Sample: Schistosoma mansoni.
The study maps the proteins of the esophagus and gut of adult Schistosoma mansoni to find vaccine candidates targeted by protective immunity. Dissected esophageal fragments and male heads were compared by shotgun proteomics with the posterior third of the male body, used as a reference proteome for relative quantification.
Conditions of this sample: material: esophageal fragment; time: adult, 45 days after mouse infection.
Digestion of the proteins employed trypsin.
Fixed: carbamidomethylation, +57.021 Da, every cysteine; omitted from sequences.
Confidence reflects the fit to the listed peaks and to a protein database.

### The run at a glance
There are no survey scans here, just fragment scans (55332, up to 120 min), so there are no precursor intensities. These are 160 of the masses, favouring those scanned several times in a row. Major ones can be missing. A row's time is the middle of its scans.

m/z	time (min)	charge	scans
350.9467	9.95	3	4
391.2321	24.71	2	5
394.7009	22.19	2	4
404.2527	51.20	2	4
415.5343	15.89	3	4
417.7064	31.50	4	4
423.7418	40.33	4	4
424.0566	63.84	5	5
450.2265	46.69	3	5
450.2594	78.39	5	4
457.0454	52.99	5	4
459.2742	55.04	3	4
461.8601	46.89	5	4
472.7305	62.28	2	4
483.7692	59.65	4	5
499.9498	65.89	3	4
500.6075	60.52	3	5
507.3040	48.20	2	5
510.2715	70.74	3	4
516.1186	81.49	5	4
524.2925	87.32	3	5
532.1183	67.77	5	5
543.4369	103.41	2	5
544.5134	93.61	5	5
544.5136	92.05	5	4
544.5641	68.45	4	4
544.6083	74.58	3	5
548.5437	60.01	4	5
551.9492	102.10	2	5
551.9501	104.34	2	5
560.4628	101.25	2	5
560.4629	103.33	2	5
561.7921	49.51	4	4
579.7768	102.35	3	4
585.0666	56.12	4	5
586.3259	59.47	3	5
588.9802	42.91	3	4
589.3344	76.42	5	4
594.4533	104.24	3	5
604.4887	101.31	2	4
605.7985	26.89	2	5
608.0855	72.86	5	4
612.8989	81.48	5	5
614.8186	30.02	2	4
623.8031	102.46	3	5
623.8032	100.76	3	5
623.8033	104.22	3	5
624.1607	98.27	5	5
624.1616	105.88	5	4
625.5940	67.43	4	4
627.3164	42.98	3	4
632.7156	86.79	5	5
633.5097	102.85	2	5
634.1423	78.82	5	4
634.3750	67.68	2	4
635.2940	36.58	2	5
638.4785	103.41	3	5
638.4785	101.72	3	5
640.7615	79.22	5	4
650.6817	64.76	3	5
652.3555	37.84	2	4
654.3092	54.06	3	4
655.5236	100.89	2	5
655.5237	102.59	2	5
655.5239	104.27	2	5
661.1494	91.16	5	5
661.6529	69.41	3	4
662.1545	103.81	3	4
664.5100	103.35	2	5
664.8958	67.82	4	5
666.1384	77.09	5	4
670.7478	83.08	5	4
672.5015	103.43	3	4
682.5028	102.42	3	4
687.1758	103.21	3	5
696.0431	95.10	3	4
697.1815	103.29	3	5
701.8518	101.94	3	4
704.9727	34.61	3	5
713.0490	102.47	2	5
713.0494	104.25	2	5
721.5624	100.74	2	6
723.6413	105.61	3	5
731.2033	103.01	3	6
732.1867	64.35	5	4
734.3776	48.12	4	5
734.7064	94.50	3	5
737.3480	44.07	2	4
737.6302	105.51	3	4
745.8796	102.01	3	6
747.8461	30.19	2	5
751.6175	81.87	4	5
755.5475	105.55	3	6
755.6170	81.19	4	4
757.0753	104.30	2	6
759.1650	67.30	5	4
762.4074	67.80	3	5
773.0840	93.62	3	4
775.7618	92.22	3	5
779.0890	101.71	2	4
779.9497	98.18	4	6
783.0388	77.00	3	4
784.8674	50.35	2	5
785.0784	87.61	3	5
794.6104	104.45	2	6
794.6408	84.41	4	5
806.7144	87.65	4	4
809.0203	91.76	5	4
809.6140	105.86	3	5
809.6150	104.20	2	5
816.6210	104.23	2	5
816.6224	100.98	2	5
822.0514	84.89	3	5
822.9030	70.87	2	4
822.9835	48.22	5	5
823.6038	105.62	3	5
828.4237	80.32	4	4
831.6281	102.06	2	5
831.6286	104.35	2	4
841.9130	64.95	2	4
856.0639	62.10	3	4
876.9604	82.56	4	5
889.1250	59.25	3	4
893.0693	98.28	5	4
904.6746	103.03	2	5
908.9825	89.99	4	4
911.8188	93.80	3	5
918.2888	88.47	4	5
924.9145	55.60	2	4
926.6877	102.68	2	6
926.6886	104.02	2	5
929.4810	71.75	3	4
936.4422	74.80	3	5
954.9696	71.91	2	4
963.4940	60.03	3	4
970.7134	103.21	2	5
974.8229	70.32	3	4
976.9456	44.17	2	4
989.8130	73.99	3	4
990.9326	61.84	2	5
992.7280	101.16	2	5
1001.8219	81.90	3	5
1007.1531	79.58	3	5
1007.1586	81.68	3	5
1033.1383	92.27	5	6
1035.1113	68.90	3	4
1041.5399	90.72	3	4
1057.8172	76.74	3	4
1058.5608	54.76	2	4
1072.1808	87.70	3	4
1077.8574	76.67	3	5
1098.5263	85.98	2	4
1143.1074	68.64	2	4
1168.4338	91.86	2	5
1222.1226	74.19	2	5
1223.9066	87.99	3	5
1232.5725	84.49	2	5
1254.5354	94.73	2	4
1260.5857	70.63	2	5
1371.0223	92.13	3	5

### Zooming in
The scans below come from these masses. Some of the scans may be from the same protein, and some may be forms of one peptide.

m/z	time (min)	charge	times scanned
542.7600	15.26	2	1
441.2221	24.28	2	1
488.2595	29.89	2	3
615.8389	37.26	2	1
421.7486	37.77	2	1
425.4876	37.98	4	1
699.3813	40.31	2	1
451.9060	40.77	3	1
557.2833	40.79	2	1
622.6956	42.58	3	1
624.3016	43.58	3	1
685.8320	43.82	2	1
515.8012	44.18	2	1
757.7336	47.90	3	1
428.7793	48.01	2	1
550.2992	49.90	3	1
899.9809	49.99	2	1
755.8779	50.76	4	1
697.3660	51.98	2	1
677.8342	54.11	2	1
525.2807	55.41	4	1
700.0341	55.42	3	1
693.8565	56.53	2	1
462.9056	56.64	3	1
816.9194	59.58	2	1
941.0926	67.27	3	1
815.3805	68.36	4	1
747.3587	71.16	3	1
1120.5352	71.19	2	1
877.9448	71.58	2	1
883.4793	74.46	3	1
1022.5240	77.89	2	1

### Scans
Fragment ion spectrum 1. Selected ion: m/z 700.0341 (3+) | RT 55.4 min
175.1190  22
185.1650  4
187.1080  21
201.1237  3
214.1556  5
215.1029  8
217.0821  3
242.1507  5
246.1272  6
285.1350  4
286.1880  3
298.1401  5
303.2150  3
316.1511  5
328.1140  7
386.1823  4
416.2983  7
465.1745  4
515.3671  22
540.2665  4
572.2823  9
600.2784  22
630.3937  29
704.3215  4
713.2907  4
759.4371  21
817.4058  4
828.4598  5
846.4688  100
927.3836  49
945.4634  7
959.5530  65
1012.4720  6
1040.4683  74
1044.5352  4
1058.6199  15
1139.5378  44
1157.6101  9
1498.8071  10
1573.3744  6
Labelled peaks: 175.1190 is y1, 303.2150 is y2, 416.2983 is y3, 515.3671 is y4, 630.3937 is y5, 759.4371 is y6, 846.4688 is y7, 959.5530 is y8, 1058.6199 is y9, 1498.8071 is y13, 215.1029 is b2, 316.1511 is b3, 600.2784 is b5, 927.3836 is b8, 1040.4683 is b9, 1139.5378 is b10, 286.1880 is y2-17, 828.4598 is y7-18, 298.1401 is b3-18, 187.1080 is a2, 572.2823 is a5, 1012.4720 is a9, 201.1237 is VT internal, 217.0821 is SE internal, 285.1350 is FH internal, 328.1140 is PDD internal, 386.1823 is TFH internal, 465.1745 is HPDD internal, 540.2665 is PDDIV internal
Peptide matches:
- DVTFHPDDIVISEDVIKR	99%
From: MICOS complex subunit MIC19 (A0A3Q0KFK5)

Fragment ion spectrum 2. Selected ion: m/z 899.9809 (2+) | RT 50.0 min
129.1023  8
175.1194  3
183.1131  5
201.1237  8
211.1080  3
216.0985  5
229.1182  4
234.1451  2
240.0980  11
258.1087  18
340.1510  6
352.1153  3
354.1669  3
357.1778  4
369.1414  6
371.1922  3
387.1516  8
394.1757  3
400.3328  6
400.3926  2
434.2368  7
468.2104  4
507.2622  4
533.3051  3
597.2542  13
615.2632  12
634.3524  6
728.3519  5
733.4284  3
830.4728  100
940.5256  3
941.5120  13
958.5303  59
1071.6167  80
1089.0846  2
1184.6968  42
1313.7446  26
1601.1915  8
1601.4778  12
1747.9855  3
Labelled peaks: 175.1194 is y1, 434.2368 is y4, 533.3051 is y5, 634.3524 is y6, 733.4284 is y7, 830.4728 is y8, 958.5303 is y9, 1071.6167 is y10, 1184.6968 is y11, 1313.7446 is y12, 229.1182 is b2, 615.2632 is b5, 728.3519 is b6, 940.5256 is y9-18, 941.5120 is y9-17, 211.1080 is b2-18, 340.1510 is b3-18, 468.2104 is b4-18, 597.2542 is b5-18, 201.1237 is a2, 240.0980 is EQ-18 internal, 258.1087 is EQ internal, 357.1778 is VEQ internal, 369.1414 is EQE-18 internal, 371.1922 is QEI internal, 387.1516 is EQE internal
Peptide matches:
- EVEQEIIQPVTVTTGR	99%
From: ANK_REP_REGION domain-containing protein (A0A5K4F8D2)

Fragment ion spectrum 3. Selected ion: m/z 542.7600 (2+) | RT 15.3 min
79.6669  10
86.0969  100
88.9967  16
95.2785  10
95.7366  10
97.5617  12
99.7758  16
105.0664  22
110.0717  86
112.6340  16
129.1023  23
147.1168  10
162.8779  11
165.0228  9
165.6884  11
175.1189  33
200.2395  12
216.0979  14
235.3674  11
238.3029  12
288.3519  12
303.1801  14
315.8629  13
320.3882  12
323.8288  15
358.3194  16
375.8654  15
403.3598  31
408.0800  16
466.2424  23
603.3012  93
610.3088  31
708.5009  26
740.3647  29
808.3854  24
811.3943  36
Labelled peaks: 175.1189 is y1, 303.1801 is y2, 466.2424 is y3, 603.3012 is y4, 740.3647 is y5, 811.3943 is y6, 86.0969 is L/I immonium, 110.0717 is H immonium
Peptide matches:
- ICAHHYQR	99%
From: ANK_REP_REGION domain-containing protein (A0A5K4F8D2)

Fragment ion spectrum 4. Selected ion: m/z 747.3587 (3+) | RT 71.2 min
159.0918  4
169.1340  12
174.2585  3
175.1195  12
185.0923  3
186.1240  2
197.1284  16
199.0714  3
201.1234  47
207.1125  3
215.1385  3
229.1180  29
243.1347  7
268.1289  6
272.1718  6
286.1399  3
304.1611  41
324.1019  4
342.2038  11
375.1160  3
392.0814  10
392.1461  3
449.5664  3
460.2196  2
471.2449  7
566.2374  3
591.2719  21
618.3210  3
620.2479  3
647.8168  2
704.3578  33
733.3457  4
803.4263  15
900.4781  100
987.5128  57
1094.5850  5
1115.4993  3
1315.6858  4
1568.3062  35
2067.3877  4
Labelled peaks: 175.1195 is y1, 304.1611 is y2, 591.2719 is y5, 704.3578 is y6, 803.4263 is y7, 900.4781 is y8, 987.5128 is y9, 1315.6858 is y12, 229.1180 is b2, 342.2038 is b3, 471.2449 is b4, 201.1234 is a2, 169.1340 is PV-28 internal, 185.0923 is SP internal, 197.1284 is PV internal, 215.1385 is IT internal, 243.1347 is LE internal, 324.1019 is YC internal, 460.2196 is MTNI internal
Peptide matches:
- DILEYCMTNISPVITADER	99%
From: ANK_REP_REGION domain-containing protein (A0A5K4F8D2)

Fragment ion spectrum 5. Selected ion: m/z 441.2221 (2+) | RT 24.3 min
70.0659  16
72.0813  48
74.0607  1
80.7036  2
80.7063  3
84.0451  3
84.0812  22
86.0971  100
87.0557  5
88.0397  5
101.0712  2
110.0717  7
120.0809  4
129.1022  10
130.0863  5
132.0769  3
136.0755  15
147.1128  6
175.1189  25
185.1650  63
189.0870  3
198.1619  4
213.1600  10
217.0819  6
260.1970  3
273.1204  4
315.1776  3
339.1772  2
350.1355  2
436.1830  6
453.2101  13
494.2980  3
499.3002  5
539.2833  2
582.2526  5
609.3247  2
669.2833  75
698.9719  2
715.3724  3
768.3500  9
Labelled peaks: 175.1189 is y1, 453.2101 is y3, 582.2526 is y4, 669.2833 is y5, 768.3500 is y6, 213.1600 is b2, 273.1204 is y2-17, 436.1830 is y3-17, 185.1650 is a2, 189.0870 is SE-28 internal, 217.0819 is SE internal, 72.0813 is V immonium, 84.0451 is E-18 immonium, 86.0971 is L/I immonium, 88.0397 is D immonium, 136.0755 is Y immonium
Peptide matches:
- LVSEYDR	99%
From: MICOS complex subunit MIC19 (A0A3Q0KFK5)

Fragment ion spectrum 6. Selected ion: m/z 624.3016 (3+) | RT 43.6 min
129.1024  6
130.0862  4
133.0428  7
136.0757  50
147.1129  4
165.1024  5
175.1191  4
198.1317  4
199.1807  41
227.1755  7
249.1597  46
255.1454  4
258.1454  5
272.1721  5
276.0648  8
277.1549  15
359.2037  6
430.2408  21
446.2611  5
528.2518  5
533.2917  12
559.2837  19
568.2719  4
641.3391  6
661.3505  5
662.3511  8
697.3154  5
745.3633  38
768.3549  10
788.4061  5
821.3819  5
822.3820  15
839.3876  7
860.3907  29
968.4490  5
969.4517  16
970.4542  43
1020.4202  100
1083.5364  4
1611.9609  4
Labelled peaks: 175.1191 is y1, 568.2719 is y4, 697.3154 is y5, 768.3549 is y6, 839.3876 is y7, 528.2518 is b4, 641.3391 is b5, 788.4061 is b6, 821.3819 is y7-18, 136.0757 is Y immonium, 822.3820 is y7-18+i
Peptide matches:
- RNEQLFNEAAEEYTR with an M+1 precursor	90%
From: MICOS complex subunit MIC19 (A0A3Q0KFK5)

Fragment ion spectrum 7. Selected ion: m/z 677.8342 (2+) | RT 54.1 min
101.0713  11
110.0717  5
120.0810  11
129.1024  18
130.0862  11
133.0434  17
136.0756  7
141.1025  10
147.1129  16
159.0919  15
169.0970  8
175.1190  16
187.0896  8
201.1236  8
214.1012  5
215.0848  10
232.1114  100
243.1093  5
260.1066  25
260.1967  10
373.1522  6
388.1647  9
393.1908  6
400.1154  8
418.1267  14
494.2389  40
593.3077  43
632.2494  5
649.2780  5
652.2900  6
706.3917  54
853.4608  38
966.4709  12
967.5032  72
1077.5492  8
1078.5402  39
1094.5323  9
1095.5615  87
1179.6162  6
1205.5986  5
Labelled peaks: 175.1190 is y1, 393.1908 is y3, 494.2389 is y4, 593.3077 is y5, 706.3917 is y6, 853.4608 is y7, 967.5032 is y8, 1095.5615 is y9, 260.1066 is b2, 388.1647 is b3, 649.2780 is b5, 1077.5492 is y9-18, 1078.5402 is y9-17, 632.2494 is b5-17, 133.0434 is a1, 232.1114 is a2, 201.1236 is VT internal, 243.1093 is QN internal, 101.0713 is Q immonium, 120.0810 is F immonium
Peptide matches:
- CVQNFLVTMSR	99%
From: MICOS complex subunit MIC19 (A0A3Q0KFK5)

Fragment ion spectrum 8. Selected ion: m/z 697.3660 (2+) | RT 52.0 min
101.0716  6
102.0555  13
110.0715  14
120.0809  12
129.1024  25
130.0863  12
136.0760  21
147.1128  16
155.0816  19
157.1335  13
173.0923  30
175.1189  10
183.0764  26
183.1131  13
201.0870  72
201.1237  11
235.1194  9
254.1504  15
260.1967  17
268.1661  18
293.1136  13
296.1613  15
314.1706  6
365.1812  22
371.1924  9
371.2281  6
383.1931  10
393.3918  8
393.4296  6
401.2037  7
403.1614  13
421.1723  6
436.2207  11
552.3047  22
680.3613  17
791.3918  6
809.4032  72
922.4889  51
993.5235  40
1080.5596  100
Labelled peaks: 147.1128 is y1, 260.1967 is y2, 552.3047 is y4, 680.3613 is y5, 809.4032 is y6, 922.4889 is y7, 993.5235 is y8, 1080.5596 is y9, 201.0870 is b2, 314.1706 is b3, 401.2037 is b4, 129.1024 is y1-18, 130.0863 is y1-17, 371.2281 is y3-18, 791.3918 is y6-18, 183.0764 is b2-18, 296.1613 is b3-18, 383.1931 is b4-18, 102.0555 is a1, 173.0923 is a2, 183.1131 is IS-18 internal, 201.1237 is IS internal, 293.1136 is YE internal, 371.1924 is IEQ internal, 403.1614 is EQY-18 internal, 421.1723 is EQY internal, 101.0716 is Q immonium, 136.0760 is Y immonium
Peptide matches:
- EAISAIEQYELK	99%
From: Protein regulator of cytokinesis 1 (A0A5K4F169)

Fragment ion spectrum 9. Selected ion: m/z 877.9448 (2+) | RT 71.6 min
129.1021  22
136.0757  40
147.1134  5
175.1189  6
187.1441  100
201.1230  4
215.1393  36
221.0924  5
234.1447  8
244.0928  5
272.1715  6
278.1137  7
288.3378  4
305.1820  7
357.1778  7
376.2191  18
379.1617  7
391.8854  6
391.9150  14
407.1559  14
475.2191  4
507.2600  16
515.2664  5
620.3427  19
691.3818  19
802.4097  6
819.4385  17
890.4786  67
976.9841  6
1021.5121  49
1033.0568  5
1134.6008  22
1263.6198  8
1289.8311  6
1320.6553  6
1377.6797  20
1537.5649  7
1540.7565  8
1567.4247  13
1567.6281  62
Labelled peaks: 147.1134 is y1, 234.1447 is y2, 305.1820 is y3, 376.2191 is y4, 507.2600 is y5, 620.3427 is y6, 691.3818 is y7, 819.4385 is y8, 890.4786 is y9, 1021.5121 is y10, 1134.6008 is y11, 1320.6553 is y13, 1377.6797 is y14, 1540.7565 is y15, 215.1393 is b2, 129.1021 is y1-18, 802.4097 is y8-17, 187.1441 is a2, 221.0924 is YG internal, 244.0928 is GGE internal, 278.1137 is YGG internal, 357.1778 is GGEL internal, 407.1559 is YGGE internal, 136.0757 is Y immonium
Peptide matches:
- TIYGGELMAQALMAASK	99%
From: Acyl-coenzyme A thioesterase 8 (A0A5K4F0G6)

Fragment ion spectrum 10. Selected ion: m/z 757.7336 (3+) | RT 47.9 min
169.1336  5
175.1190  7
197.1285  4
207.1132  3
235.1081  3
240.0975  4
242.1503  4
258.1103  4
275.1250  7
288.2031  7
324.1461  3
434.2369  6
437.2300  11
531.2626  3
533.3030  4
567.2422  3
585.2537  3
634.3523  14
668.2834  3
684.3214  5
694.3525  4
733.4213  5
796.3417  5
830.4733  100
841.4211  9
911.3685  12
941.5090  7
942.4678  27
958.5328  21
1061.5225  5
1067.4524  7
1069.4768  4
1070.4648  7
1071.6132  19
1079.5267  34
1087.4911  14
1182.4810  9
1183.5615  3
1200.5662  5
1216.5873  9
Relative to scan 2, the neutral mass is about 472.23 Da heavier. The peaks in common include that scan's y1, y4, y5, y6, y7, y8, y9 and y10. Moved by the same mass: scan 2's b5 to 1087.4911 (b9 here), b6 to 1200.5662 (b10 here).
Labelled peaks: 175.1190 is y1, 434.2369 is y4, 533.3030 is y5, 634.3523 is y6, 733.4213 is y7, 830.4733 is y8, 958.5328 is y9, 1071.6132 is y10, 1087.4911 is b9, 1200.5662 is b10, 941.5090 is y9-17, 585.2537 is b5-17, 684.3214 is b6-17, 1069.4768 is b9-18, 1070.4648 is b9-17, 169.1336 is PV-28 internal, 197.1285 is PV internal, 240.0975 is EQ-18 internal, 242.1503 is IQ internal, 258.1103 is EQ internal
Peptide matches:
- QSEKEVEQEIIQPVTVTTGR	90%
From: ANK_REP_REGION domain-containing protein (A0A5K4F8D2)

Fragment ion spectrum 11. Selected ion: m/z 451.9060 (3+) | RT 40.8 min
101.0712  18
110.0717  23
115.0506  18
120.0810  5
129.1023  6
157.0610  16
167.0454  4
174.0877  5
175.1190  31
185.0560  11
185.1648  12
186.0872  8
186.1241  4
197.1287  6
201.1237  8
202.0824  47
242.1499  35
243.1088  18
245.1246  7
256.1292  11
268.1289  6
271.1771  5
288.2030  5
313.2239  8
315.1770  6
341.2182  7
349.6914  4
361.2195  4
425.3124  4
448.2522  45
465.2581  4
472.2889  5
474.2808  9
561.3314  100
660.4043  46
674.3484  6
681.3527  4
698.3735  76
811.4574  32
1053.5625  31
Labelled peaks: 175.1190 is y1, 288.2030 is y2, 474.2808 is y3, 698.3735 is y5, 349.6914 is y5^2, 811.4574 is y6, 1053.5625 is y9, 202.0824 is b2, 271.1771 is y2-17, 681.3527 is y5-17, 185.0560 is b2-17, 174.0877 is a2, 115.0506 is GG internal, 186.0872 is GQ internal, 243.1088 is GGQ internal, 101.0712 is Q immonium, 110.0717 is H immonium
Peptide matches:
- SNVGGQLHSWIR	99%
From: Acyl-coenzyme A thioesterase 8 (A0A5K4F0G6)
Likely co-fragmented peptide: AGLVISVSR, 2+, precursor 451.28. Ions: 242.1499 is b3, 341.2182 is b4, 361.2195 is y3, 448.2522 is y4, 660.4043 is y6

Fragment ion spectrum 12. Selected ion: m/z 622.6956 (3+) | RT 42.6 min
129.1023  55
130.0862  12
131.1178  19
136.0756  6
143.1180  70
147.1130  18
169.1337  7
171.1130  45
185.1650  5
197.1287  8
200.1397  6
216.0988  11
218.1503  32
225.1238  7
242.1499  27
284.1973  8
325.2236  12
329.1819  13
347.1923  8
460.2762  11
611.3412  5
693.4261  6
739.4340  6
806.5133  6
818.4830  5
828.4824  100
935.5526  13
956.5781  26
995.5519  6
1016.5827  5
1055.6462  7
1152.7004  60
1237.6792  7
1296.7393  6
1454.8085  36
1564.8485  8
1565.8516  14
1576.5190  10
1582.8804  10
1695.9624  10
Labelled peaks: 147.1130 is y1, 218.1503 is y2, 347.1923 is y3, 460.2762 is y4, 828.4824 is y8, 956.5781 is y9, 1055.6462 is y10, 1152.7004 is y11, 1582.8804 is y16, 1695.9624 is y17, 171.1130 is b2, 284.1973 is b3, 129.1023 is y1-18, 130.0862 is y1-17, 200.1397 is y2-18, 329.1819 is y3-18, 1565.8516 is y16-17, 143.1180 is a2, 169.1337 is PV-28 internal, 197.1287 is PV internal, 216.0988 is QS internal, 242.1499 is LQ internal, 325.2236 is PVK internal, 611.3412 is PATVLE internal
Peptide matches:
- AVLQSAGSPVKPATVLEAK	99%
From: ANK_REP_REGION domain-containing protein (A0A5K4F8D2)

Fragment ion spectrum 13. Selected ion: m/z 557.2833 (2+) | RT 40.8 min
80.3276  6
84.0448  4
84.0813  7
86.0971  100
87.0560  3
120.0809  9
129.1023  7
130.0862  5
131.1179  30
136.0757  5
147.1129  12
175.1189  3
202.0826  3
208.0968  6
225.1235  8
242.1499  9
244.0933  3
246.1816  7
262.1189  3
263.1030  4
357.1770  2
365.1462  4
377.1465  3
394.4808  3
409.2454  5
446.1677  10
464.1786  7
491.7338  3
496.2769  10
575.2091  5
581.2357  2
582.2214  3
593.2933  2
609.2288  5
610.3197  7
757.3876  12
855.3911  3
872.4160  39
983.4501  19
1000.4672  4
Labelled peaks: 147.1129 is y1, 246.1816 is y2, 409.2454 is y3, 496.2769 is y4, 610.3197 is y5, 757.3876 is y6, 872.4160 is y7, 1000.4672 is y8, 242.1499 is b2, 357.1770 is b3, 129.1023 is y1-18, 130.0862 is y1-17, 593.2933 is y5-17, 855.3911 is y7-17, 983.4501 is y8-17, 491.7338 is y8-18^2, 225.1235 is b2-17, 202.0826 is NS internal, 244.0933 is QD internal, 262.1189 is FN internal, 263.1030 is DF internal, 365.1462 is NSY internal, 377.1465 is DFN internal, 464.1786 is DFNS internal, 84.0448 is Q-17 immonium, 84.0813 is K-17 immonium, 86.0971 is L/I immonium, 87.0560 is N immonium, 120.0809 is F immonium, 136.0757 is Y immonium
Peptide matches:
- LQDFNSYVK	99%
From: Acyl-coenzyme A thioesterase 8 (A0A5K4F0G6)

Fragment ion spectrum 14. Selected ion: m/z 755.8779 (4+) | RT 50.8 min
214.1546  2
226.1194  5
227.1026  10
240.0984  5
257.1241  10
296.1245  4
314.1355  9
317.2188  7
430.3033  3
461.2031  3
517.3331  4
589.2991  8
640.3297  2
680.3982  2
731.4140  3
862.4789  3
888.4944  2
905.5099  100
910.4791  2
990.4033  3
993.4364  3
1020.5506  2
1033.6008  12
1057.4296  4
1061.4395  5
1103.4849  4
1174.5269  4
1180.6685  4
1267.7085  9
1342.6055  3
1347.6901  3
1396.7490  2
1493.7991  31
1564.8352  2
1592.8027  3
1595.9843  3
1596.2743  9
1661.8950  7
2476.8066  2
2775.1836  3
Labelled peaks: 317.2188 is y3, 430.3033 is y4, 517.3331 is y5, 680.3982 is y6, 905.5099 is y8, 1033.6008 is y9, 1180.6685 is y10, 1267.7085 is y11, 1396.7490 is y12, 1493.7991 is y13, 1564.8352 is y14, 1661.8950 is y15, 257.1241 is b3, 240.0984 is b3-17, 226.1194 is PQ internal, 227.1026 is PE internal, 296.1245 is PES-18 internal, 314.1355 is PES internal, 461.2031 is PESF internal, 589.2991 is PESFK internal
Peptide matches:
- NAATTEDNAKDDLPAPESFKPQYSLGLK	90%
From: MICOS complex subunit MIC19 (A0A3Q0KFK5)

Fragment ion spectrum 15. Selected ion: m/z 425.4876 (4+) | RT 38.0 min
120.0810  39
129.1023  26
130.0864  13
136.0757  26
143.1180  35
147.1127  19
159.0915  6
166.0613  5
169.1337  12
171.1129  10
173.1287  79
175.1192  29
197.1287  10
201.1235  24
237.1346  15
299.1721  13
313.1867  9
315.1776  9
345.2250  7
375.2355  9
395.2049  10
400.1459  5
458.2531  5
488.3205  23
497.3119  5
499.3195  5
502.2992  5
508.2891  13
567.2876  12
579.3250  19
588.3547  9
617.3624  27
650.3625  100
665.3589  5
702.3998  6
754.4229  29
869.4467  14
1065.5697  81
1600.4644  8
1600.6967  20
Labelled peaks: 175.1192 is y1, 375.2355 is y3, 488.3205 is y4, 617.3624 is y5, 754.4229 is y6, 869.4467 is y7, 1065.5697 is y9, 497.3119 is b5, 129.1023 is a2, 299.1721 is GLQ internal
Peptide matches:
- VGLQVHPVDHELVTR	99%
From: ANK_REP_REGION domain-containing protein (A0A5K4F8D2)

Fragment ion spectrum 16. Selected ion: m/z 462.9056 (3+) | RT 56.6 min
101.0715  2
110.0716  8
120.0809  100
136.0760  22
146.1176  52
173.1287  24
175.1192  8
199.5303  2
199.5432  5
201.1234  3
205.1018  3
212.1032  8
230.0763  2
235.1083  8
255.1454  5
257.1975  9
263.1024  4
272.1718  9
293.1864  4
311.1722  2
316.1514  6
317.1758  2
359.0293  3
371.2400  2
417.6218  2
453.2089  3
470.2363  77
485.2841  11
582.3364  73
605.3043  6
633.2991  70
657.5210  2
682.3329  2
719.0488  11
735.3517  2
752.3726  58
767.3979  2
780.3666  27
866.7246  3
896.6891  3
Labelled peaks: 175.1192 is y1, 272.1718 is y2, 371.2400 is y3, 485.2841 is y4, 582.3364 is y5, 201.1234 is b2, 316.1514 is b3, 255.1454 is y2-17, 173.1287 is a2, 311.1722 is PNV internal, 120.0809 is F immonium
Peptide matches:
- SLDFDNLPNVPR	99%
From: Acyl-coenzyme A thioesterase 8 (A0A5K4F0G6)

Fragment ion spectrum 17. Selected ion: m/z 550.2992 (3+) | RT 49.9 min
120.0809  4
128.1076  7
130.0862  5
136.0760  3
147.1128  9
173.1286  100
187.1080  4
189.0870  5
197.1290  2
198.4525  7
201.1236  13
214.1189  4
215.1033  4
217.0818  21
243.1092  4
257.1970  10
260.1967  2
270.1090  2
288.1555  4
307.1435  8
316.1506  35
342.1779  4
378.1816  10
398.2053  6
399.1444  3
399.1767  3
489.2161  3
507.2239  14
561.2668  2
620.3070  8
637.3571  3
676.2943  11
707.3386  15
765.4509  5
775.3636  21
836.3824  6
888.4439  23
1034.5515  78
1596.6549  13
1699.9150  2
Labelled peaks: 147.1128 is y1, 260.1967 is y2, 637.3571 is y5, 765.4509 is y6, 1034.5515 is y9, 201.1236 is b2, 130.0862 is y1-17, 173.1286 is a2, 187.1080 is DV-28 internal, 189.0870 is TD-28 internal, 197.1290 is VP internal, 215.1033 is DV internal, 217.0818 is TD internal, 270.1090 is PGD internal, 316.1506 is TDV internal, 398.2053 is PGDK internal, 561.2668 is PGDKY internal, 676.2943 is PGDKYD internal, 136.0760 is Y immonium
Peptide matches:
- SITDVVPGDKYDVLK	90%
From: ANK_REP_REGION domain-containing protein (A0A5K4F8D2)
Likely co-fragmented peptide: VNQIGSLTESIEACK, 3+, precursor 550.28. Ions: 214.1189 is b2, 307.1435 is y2, 342.1779 is b3, 378.1816 is y3, 507.2239 is y4, 620.3070 is y5, 707.3386 is y6, 836.3824 is y7

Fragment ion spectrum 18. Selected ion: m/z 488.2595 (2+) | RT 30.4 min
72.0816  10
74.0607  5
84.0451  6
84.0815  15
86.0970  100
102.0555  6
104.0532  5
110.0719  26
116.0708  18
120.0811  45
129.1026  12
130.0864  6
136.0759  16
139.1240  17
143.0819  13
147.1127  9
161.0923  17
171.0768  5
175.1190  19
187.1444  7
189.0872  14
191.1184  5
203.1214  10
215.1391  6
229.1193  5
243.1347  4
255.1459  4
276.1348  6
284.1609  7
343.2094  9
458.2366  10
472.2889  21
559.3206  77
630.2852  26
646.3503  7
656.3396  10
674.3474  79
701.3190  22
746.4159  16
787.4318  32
Labelled peaks: 175.1190 is y1, 472.2889 is y4, 559.3206 is y5, 674.3474 is y6, 787.4318 is y7, 189.0872 is b2, 656.3396 is y6-18, 171.0768 is b2-18, 284.1609 is b3-18, 161.0923 is a2, 187.1444 is TI-28 internal, 215.1391 is TI internal, 229.1193 is ID internal, 74.0607 is T immonium, 86.0970 is L/I immonium
Peptide matches:
- STIDSPSLR	99%
From: ANK_REP_REGION domain-containing protein (A0A5K4F8D2)

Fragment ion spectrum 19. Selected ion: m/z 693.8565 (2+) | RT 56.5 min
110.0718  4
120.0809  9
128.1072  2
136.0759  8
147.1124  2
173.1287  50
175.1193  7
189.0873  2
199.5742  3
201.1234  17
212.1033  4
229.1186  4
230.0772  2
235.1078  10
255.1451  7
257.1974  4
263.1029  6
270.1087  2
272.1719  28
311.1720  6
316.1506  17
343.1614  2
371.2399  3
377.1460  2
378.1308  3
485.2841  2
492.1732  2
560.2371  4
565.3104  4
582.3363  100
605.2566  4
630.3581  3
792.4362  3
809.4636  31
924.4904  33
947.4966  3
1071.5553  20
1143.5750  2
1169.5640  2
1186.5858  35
The same neutral mass as scan 16, at another charge and at about the same time. Recurring here: scan 16's b2, b3, y1, y2, y3, y4 and y5.
Labelled peaks: 175.1193 is y1, 272.1719 is y2, 371.2399 is y3, 485.2841 is y4, 582.3363 is y5, 809.4636 is y7, 924.4904 is y8, 1071.5553 is y9, 1186.5858 is y10, 201.1234 is b2, 316.1506 is b3, 255.1451 is y2-17, 565.3104 is y5-17, 792.4362 is y7-17, 1169.5640 is y10-17, 560.2371 is b5-18, 173.1287 is a2, 212.1033 is PN internal, 229.1186 is LD internal, 230.0772 is DN internal, 235.1078 is DF-28 internal, 263.1029 is DF internal, 311.1720 is PNV internal, 343.1614 is DNL internal, 377.1460 is FDN internal, 378.1308 is DFD internal, 492.1732 is DFDN internal, 120.0809 is F immonium
Peptide matches:
- SLDFDNLPNVPR	99%
From: Acyl-coenzyme A thioesterase 8 (A0A5K4F0G6)

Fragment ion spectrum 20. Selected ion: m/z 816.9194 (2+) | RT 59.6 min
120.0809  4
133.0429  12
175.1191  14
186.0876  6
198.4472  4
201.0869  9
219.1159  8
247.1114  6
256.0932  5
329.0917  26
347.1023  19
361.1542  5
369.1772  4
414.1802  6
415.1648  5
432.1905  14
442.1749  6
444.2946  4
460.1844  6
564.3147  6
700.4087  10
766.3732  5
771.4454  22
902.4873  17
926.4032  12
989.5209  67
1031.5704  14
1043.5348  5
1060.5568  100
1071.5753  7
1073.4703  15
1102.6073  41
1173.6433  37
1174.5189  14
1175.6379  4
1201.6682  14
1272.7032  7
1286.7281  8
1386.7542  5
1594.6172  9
Labelled peaks: 175.1191 is y1, 444.2946 is y4, 700.4087 is y6, 771.4454 is y7, 902.4873 is y8, 989.5209 is y9, 1060.5568 is y10, 1173.6433 is y11, 1286.7281 is y12, 347.1023 is b3, 460.1844 is b4, 1043.5348 is y10-17, 329.0917 is b3-18, 442.1749 is b4-18, 186.0876 is QG internal, 133.0429 is C(cam) immonium
Peptide matches:
- EGCLLASMAQQGLVR	90%
From: Acyl-coenzyme A thioesterase 8 (A0A5K4F0G6)
Likely co-fragmented peptide: M(ox)VNAVATVQNVIMAR, 2+, precursor 816.93. Ions: 247.1114 is b2, 361.1542 is b3, 432.1905 is b4, 1031.5704 is y9, 1102.6073 is y10, 1201.6682 is y11, 1272.7032 is y12, 1386.7542 is y13

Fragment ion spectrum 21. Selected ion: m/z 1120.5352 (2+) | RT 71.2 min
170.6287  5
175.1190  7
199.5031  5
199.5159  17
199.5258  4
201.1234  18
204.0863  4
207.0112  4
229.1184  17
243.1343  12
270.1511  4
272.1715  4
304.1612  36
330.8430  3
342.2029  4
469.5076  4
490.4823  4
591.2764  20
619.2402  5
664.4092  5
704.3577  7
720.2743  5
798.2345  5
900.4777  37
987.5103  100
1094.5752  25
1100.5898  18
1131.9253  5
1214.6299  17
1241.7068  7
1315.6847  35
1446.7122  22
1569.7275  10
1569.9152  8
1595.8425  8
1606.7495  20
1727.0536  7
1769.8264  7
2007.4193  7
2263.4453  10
The same neutral mass as scan 4, at another charge and at about the same time. The peaks in common include scan 4's b3, y1, y2, y5, y6, y8, y9 and y12.
Labelled peaks: 175.1190 is y1, 304.1612 is y2, 591.2764 is y5, 704.3577 is y6, 900.4777 is y8, 987.5103 is y9, 1100.5898 is y10, 1214.6299 is y11, 1315.6847 is y12, 1446.7122 is y13, 1606.7495 is y14, 1769.8264 is y15, 229.1184 is b2, 342.2029 is b3, 201.1234 is a2, 243.1343 is LE internal
Peptide matches:
- DILEYCMTNISPVITADER	99%
From: ANK_REP_REGION domain-containing protein (A0A5K4F8D2)

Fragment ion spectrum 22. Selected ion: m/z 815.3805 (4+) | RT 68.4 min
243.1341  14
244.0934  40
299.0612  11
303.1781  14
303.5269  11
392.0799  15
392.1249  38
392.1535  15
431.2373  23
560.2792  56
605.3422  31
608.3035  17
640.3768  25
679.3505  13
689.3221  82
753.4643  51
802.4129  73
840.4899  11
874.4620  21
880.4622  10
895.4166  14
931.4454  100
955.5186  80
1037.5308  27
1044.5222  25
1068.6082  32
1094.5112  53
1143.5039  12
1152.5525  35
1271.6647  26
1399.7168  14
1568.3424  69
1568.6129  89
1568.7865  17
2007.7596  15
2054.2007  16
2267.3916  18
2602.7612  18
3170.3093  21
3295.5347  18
Labelled peaks: 874.4620 is y8, 1037.5308 is y9, 1152.5525 is y10, 689.3221 is y18^3, 608.3035 is b5, 895.4166 is b8, 1094.5112 is b10
Peptide matches:
- EHLLDATDQAVQDTLDGHFDYAGSLEELR	90%
From: ANK_REP_REGION domain-containing protein (A0A5K4F8D2)

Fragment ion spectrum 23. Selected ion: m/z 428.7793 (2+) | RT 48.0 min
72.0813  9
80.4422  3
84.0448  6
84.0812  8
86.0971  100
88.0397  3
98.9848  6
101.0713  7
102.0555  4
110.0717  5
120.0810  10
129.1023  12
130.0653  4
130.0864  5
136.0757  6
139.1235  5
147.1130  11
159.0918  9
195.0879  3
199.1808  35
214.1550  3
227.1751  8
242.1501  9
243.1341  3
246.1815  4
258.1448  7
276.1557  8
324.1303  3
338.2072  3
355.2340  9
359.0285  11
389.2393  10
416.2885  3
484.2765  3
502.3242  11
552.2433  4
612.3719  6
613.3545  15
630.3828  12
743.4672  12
Labelled peaks: 147.1130 is y1, 276.1557 is y2, 389.2393 is y3, 502.3242 is y4, 630.3828 is y5, 743.4672 is y6, 227.1751 is b2, 355.2340 is b3, 129.1023 is y1-18, 130.0864 is y1-17, 258.1448 is y2-18, 612.3719 is y5-18, 613.3545 is y5-17, 338.2072 is b3-17, 199.1808 is a2, 214.1550 is LQ-28 internal, 242.1501 is LQ internal, 243.1341 is LE internal, 484.2765 is QLLE internal, 84.0448 is E-18 immonium, 84.0812 is K-17 immonium, 86.0971 is L/I immonium, 101.0713 is Q immonium, 102.0555 is E immonium
Peptide matches:
- LLQLLEK	99%
From: MICOS complex subunit MIC19 (A0A3Q0KFK5)

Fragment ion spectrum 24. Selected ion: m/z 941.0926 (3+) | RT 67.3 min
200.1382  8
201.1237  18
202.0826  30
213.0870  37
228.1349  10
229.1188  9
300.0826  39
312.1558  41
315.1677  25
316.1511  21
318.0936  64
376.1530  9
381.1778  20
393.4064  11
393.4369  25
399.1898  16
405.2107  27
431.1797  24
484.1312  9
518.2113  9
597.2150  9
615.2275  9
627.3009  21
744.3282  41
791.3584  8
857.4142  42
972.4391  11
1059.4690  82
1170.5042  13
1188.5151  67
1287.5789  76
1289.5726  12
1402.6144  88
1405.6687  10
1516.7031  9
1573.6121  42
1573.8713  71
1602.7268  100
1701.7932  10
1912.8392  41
Labelled peaks: 405.2107 is y3, 744.3282 is y6, 857.4142 is y7, 972.4391 is y8, 1059.4690 is y9, 1188.5151 is y10, 1287.5789 is y11, 1402.6144 is y12, 1602.7268 is y14, 1701.7932 is y15, 318.0936 is b3, 431.1797 is b4, 518.2113 is b5, 1170.5042 is y10-18, 300.0826 is b3-18, 615.2275 is b6-17, 200.1382 is NI-28 internal, 201.1237 is LS internal, 202.0826 is SN internal, 213.0870 is PD internal, 228.1349 is NI internal, 229.1188 is DL internal, 312.1558 is PDV internal, 315.1677 is LSN internal, 316.1511 is SDL internal, 376.1530 is YPD internal, 399.1898 is PDVS internal, 627.3009 is PDVSID internal
Peptide matches:
- DSDLSNIYPDVSIDVESDLSHDTER	99%
From: ANK_REP_REGION domain-containing protein (A0A5K4F8D2)

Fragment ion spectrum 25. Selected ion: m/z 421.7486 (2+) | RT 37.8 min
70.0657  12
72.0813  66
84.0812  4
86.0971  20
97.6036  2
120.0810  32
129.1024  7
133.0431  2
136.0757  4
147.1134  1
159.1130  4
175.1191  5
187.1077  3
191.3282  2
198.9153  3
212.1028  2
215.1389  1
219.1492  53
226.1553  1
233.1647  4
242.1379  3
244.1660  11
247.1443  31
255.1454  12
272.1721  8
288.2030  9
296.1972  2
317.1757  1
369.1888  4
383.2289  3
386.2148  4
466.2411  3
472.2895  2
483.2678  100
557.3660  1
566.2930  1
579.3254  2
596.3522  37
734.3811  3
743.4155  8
Labelled peaks: 175.1191 is y1, 272.1721 is y2, 386.2148 is y3, 483.2678 is y4, 242.1379 is y4^2, 596.3522 is y5, 743.4155 is y6, 247.1443 is b2, 255.1454 is y2-17, 369.1888 is y3-17, 466.2411 is y4-17, 579.3254 is y5-17, 219.1492 is a2, 212.1028 is PN internal, 70.0657 is P immonium, 72.0813 is V immonium, 86.0971 is L/I immonium, 120.0810 is F immonium
Peptide matches:
- VFLPNPR	99%
From: Acyl-coenzyme A thioesterase 8 (A0A5K4F0G6)

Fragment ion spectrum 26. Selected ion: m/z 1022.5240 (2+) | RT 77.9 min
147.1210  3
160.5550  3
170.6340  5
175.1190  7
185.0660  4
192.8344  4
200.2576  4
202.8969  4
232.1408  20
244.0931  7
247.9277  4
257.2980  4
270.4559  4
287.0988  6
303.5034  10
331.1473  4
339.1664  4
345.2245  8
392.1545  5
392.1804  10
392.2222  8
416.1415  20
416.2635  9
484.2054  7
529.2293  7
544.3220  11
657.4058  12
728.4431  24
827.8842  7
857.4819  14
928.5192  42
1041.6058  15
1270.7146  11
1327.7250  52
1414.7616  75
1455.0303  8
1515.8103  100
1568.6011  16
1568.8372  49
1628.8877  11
Labelled peaks: 175.1190 is y1, 232.1408 is y2, 345.2245 is y3, 416.2635 is y4, 544.3220 is y5, 657.4058 is y6, 728.4431 is y7, 857.4819 is y8, 928.5192 is y9, 1041.6058 is y10, 1270.7146 is y12, 1327.7250 is y13, 1414.7616 is y14, 1515.8103 is y15, 1628.8877 is y16, 287.0988 is b3, 416.1415 is b4, 529.2293 is b5, 244.0931 is NE internal
Peptide matches:
- N(deam)GNELTSGTQLAEALQAIGR	85%
- NGN(deam)ELTSGTQLAEALQAIGR	10%
From: ANK_REP_REGION domain-containing protein (A0A5K4F8D2)

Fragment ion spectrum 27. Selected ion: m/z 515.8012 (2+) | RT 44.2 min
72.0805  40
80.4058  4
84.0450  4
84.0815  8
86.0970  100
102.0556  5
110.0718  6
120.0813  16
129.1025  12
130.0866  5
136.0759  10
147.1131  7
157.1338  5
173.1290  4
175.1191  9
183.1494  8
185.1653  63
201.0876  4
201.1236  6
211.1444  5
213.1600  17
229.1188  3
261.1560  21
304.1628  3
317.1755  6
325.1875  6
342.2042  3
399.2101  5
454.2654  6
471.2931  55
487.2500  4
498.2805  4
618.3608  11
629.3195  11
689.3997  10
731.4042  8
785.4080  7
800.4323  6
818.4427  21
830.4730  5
Labelled peaks: 147.1131 is y1, 261.1560 is y2, 471.2931 is y4, 618.3608 is y5, 689.3997 is y6, 818.4427 is y7, 213.1600 is b2, 342.2042 is b3, 129.1025 is y1-18, 130.0866 is y1-17, 454.2654 is y4-17, 800.4323 is y7-18, 185.1653 is a2, 183.1494 is PI-28 internal, 201.0876 is EA internal, 201.1236 is VE-28 internal, 211.1444 is PI internal, 229.1188 is VE internal, 325.1875 is PIN internal, 72.0805 is V immonium, 84.0450 is E-18 immonium, 84.0815 is K-17 immonium, 86.0970 is L/I immonium, 102.0556 is E immonium, 120.0813 is F immonium
Peptide matches:
- LVEAFPINK	99%
From: Acyl-coenzyme A thioesterase 8 (A0A5K4F0G6)

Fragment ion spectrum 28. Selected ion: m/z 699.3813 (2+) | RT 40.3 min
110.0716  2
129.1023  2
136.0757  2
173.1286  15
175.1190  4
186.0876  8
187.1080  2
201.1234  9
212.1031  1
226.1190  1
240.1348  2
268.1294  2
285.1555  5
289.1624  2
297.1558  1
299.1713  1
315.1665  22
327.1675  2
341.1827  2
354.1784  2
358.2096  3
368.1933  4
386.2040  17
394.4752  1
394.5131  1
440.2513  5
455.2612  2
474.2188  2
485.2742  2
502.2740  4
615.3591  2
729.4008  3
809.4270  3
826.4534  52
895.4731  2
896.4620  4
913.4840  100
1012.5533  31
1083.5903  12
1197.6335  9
Labelled peaks: 175.1190 is y1, 289.1624 is y2, 502.2740 is y4, 615.3591 is y5, 729.4008 is y6, 826.4534 is y7, 913.4840 is y8, 1012.5533 is y9, 1083.5903 is y10, 1197.6335 is y11, 201.1234 is b2, 315.1665 is b3, 386.2040 is b4, 485.2742 is b5, 809.4270 is y7-17, 895.4731 is y8-18, 896.4620 is y8-17, 297.1558 is b3-18, 368.1933 is b4-18, 173.1286 is a2, 358.2096 is a4, 186.0876 is NA internal, 187.1080 is VS internal, 212.1031 is PN internal, 285.1555 is NAV internal, 299.1713 is LNA internal
Peptide matches:
- SLNAVSPNLNVNR	99%
From: ANK_REP_REGION domain-containing protein (A0A5K4F8D2)

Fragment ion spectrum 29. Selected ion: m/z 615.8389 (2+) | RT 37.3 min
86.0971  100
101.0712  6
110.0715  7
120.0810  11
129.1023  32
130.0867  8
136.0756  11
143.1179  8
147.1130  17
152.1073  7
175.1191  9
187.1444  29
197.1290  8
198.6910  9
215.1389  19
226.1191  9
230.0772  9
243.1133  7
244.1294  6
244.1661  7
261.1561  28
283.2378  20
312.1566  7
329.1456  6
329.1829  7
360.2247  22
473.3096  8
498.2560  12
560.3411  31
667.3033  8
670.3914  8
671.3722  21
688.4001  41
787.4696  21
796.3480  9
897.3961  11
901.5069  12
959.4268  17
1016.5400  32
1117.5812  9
Labelled peaks: 147.1130 is y1, 261.1561 is y2, 360.2247 is y3, 473.3096 is y4, 560.3411 is y5, 688.4001 is y6, 787.4696 is y7, 901.5069 is y8, 1016.5400 is y9, 1117.5812 is y10, 215.1389 is b2, 129.1023 is y1-18, 130.0867 is y1-17, 244.1294 is y2-17, 670.3914 is y6-18, 671.3722 is y6-17, 197.1290 is b2-18, 312.1566 is b3-18, 187.1444 is a2, 230.0772 is DN internal, 329.1456 is DNV internal, 329.1829 is QSI internal, 86.0971 is L/I immonium, 101.0712 is Q immonium
Peptide matches:
- LTDNVQSIVNK	99%
From: ANK_REP_REGION domain-containing protein (A0A5K4F8D2)

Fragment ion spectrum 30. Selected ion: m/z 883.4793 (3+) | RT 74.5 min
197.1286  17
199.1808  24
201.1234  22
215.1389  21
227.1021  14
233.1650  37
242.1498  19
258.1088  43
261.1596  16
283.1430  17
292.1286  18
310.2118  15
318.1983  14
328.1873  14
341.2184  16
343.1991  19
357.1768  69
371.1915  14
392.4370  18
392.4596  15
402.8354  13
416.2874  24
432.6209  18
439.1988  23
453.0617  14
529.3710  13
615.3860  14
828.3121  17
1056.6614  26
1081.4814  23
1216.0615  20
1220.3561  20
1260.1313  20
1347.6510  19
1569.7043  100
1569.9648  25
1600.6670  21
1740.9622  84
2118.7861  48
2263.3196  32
Labelled peaks: 416.2874 is y4, 529.3710 is y5, 1056.6614 is y10, 1740.9622 is y16, 242.1498 is b3, 357.1768 is b4, 258.1088 is AAD internal, 371.1915 is AADI internal, 439.1988 is FYQ internal
Peptide matches:
- VAADIFYQPQSDKEAEILTIVGLK	90%
From: Protein regulator of cytokinesis 1 (A0A5K4F169)

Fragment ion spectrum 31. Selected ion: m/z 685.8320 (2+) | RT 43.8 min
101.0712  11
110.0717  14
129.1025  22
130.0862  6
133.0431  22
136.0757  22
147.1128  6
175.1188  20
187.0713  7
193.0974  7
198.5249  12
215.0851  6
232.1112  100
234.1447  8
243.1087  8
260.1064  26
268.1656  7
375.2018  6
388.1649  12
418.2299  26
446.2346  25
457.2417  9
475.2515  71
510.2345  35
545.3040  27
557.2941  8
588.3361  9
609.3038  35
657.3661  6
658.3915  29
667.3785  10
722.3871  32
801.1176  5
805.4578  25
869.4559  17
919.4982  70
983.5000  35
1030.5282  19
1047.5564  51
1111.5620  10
Compared with scan 7, this peptide measures about 16.00 Da heavier. Shared peaks include that scan's b2, b3 and y1. Moved by the same mass: that scan's y4 to 510.2345, y5 to 609.3038, y6 to 722.3871, y7 to 869.4559, y8 to 983.5000.
Labelled peaks: 175.1188 is y1, 510.2345 is y4, 609.3038 is y5, 722.3871 is y6, 869.4559 is y7, 983.5000 is y8, 1111.5620 is y9, 260.1064 is b2, 388.1649 is b3, 446.2346 is y4-64, 545.3040 is y5-64, 658.3915 is y6-64, 805.4578 is y7-64, 919.4982 is y8-64, 1047.5564 is y9-64, 133.0431 is a1, 232.1112 is a2, 375.2018 is NFL internal, 101.0712 is Q immonium
Peptide matches:
- CVQNFLVTM(ox)SR	99%
From: MICOS complex subunit MIC19 (A0A3Q0KFK5)

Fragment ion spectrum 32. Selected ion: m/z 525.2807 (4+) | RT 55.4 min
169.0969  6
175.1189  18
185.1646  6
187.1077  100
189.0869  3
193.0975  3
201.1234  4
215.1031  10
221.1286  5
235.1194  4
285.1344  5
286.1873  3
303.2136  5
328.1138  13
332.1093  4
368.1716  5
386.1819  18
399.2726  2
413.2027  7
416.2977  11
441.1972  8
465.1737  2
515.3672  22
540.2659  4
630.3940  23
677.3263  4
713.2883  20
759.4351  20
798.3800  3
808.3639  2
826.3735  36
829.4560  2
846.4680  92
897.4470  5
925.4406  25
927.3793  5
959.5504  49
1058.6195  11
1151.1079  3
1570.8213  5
Same neutral mass as scan 1, in a different charge state and at about the same time. Recurring here: scan 1's y2, y3, y4, y5, y6, y7, y8 and y9.
Labelled peaks: 175.1189 is y1, 303.2136 is y2, 416.2977 is y3, 515.3672 is y4, 630.3940 is y5, 759.4351 is y6, 846.4680 is y7, 959.5504 is y8, 1058.6195 is y9, 215.1031 is b2, 927.3793 is b8, 286.1873 is y2-17, 399.2726 is y3-17, 187.1077 is a2, 201.1234 is VT internal, 235.1194 is HP internal, 285.1344 is FH internal, 328.1138 is PDD internal, 332.1093 is SED internal, 368.1716 is TFH-18 internal, 386.1819 is TFH internal, 441.1972 is PDDI internal, 465.1737 is HPDD internal, 540.2659 is PDDIV internal
Peptide matches:
- DVTFHPDDIVISEDVIKR	90%
From: MICOS complex subunit MIC19 (A0A3Q0KFK5)

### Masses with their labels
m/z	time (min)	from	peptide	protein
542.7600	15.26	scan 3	ICAHHYQR	ANK_REP_REGION domain-containing protein (A0A5K4F8D2)
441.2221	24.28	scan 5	LVSEYDR	MICOS complex subunit MIC19 (A0A3Q0KFK5)
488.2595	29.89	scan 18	STIDSPSLR	ANK_REP_REGION domain-containing protein (A0A5K4F8D2)
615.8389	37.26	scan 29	LTDNVQSIVNK	ANK_REP_REGION domain-containing protein (A0A5K4F8D2)
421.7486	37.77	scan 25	VFLPNPR	Acyl-coenzyme A thioesterase 8 (A0A5K4F0G6)
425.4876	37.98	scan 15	VGLQVHPVDHELVTR	ANK_REP_REGION domain-containing protein (A0A5K4F8D2)
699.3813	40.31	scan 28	SLNAVSPNLNVNR	ANK_REP_REGION domain-containing protein (A0A5K4F8D2)
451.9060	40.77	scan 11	SNVGGQLHSWIR	Acyl-coenzyme A thioesterase 8 (A0A5K4F0G6)
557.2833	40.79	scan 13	LQDFNSYVK	Acyl-coenzyme A thioesterase 8 (A0A5K4F0G6)
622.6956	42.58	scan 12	AVLQSAGSPVKPATVLEAK	ANK_REP_REGION domain-containing protein (A0A5K4F8D2)
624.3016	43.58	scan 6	RNEQLFNEAAEEYTR with an M+1 precursor	MICOS complex subunit MIC19 (A0A3Q0KFK5)
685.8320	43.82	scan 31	CVQNFLVTM(ox)SR	MICOS complex subunit MIC19 (A0A3Q0KFK5)
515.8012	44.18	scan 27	LVEAFPINK	Acyl-coenzyme A thioesterase 8 (A0A5K4F0G6)
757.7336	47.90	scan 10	QSEKEVEQEIIQPVTVTTGR	ANK_REP_REGION domain-containing protein (A0A5K4F8D2)
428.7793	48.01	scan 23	LLQLLEK	MICOS complex subunit MIC19 (A0A3Q0KFK5)
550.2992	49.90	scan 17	SITDVVPGDKYDVLK	ANK_REP_REGION domain-containing protein (A0A5K4F8D2)
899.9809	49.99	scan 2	EVEQEIIQPVTVTTGR	ANK_REP_REGION domain-containing protein (A0A5K4F8D2)
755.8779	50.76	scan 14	NAATTEDNAKDDLPAPESFKPQYSLGLK	MICOS complex subunit MIC19 (A0A3Q0KFK5)
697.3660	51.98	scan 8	EAISAIEQYELK	Protein regulator of cytokinesis 1 (A0A5K4F169)
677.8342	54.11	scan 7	CVQNFLVTMSR	MICOS complex subunit MIC19 (A0A3Q0KFK5)
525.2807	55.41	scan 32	DVTFHPDDIVISEDVIKR	MICOS complex subunit MIC19 (A0A3Q0KFK5)
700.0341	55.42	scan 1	DVTFHPDDIVISEDVIKR	MICOS complex subunit MIC19 (A0A3Q0KFK5)
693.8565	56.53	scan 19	SLDFDNLPNVPR	Acyl-coenzyme A thioesterase 8 (A0A5K4F0G6)
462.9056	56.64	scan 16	SLDFDNLPNVPR	Acyl-coenzyme A thioesterase 8 (A0A5K4F0G6)
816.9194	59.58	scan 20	EGCLLASMAQQGLVR	Acyl-coenzyme A thioesterase 8 (A0A5K4F0G6)
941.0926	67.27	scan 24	DSDLSNIYPDVSIDVESDLSHDTER	ANK_REP_REGION domain-containing protein (A0A5K4F8D2)
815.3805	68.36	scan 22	EHLLDATDQAVQDTLDGHFDYAGSLEELR	ANK_REP_REGION domain-containing protein (A0A5K4F8D2)
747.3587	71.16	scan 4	DILEYCMTNISPVITADER	ANK_REP_REGION domain-containing protein (A0A5K4F8D2)
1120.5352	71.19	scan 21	DILEYCMTNISPVITADER	ANK_REP_REGION domain-containing protein (A0A5K4F8D2)
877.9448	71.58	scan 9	TIYGGELMAQALMAASK	Acyl-coenzyme A thioesterase 8 (A0A5K4F0G6)
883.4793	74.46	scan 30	VAADIFYQPQSDKEAEILTIVGLK	Protein regulator of cytokinesis 1 (A0A5K4F169)
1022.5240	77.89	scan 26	N(deam)GNELTSGTQLAEALQAIGR (site uncertain)	ANK_REP_REGION domain-containing protein (A0A5K4F8D2)

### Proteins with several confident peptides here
- Scans 1, 5, 6, 7, 14, 23, 31 and 32: 6 peptides of MICOS complex subunit MIC19 (A0A3Q0KFK5). These scans cover residues 11-28, 31-58, 71-92 and 134-151 of its 157 residues.
- Scans 2, 3, 4, 10, 12, 15, 17, 18, 21, 22, 24, 26, 28 and 29: 13 peptides of ANK_REP_REGION domain-containing protein (A0A5K4F8D2). These scans cover residues 1090-1118, 1177-1191, 1240-1248, 1425-1443, 1559-1578, 1580-1598, 1604-1616, 1675-1694, 1706-1720, 1785-1809, 1832-1842 and 1920-1927 of its 2032 residues.
- Scans 8 and 30: 2 peptides of Protein regulator of cytokinesis 1 (A0A5K4F169). These scans cover residues 233-256 and 503-514 of its 589 residues.
- Scans 9, 11, 13, 16, 19, 20, 25 and 27: 7 peptides of Acyl-coenzyme A thioesterase 8 (A0A5K4F0G6). These scans cover residues 27-50, 92-100, 139-159, 189-200 and 285-299 of its 321 residues.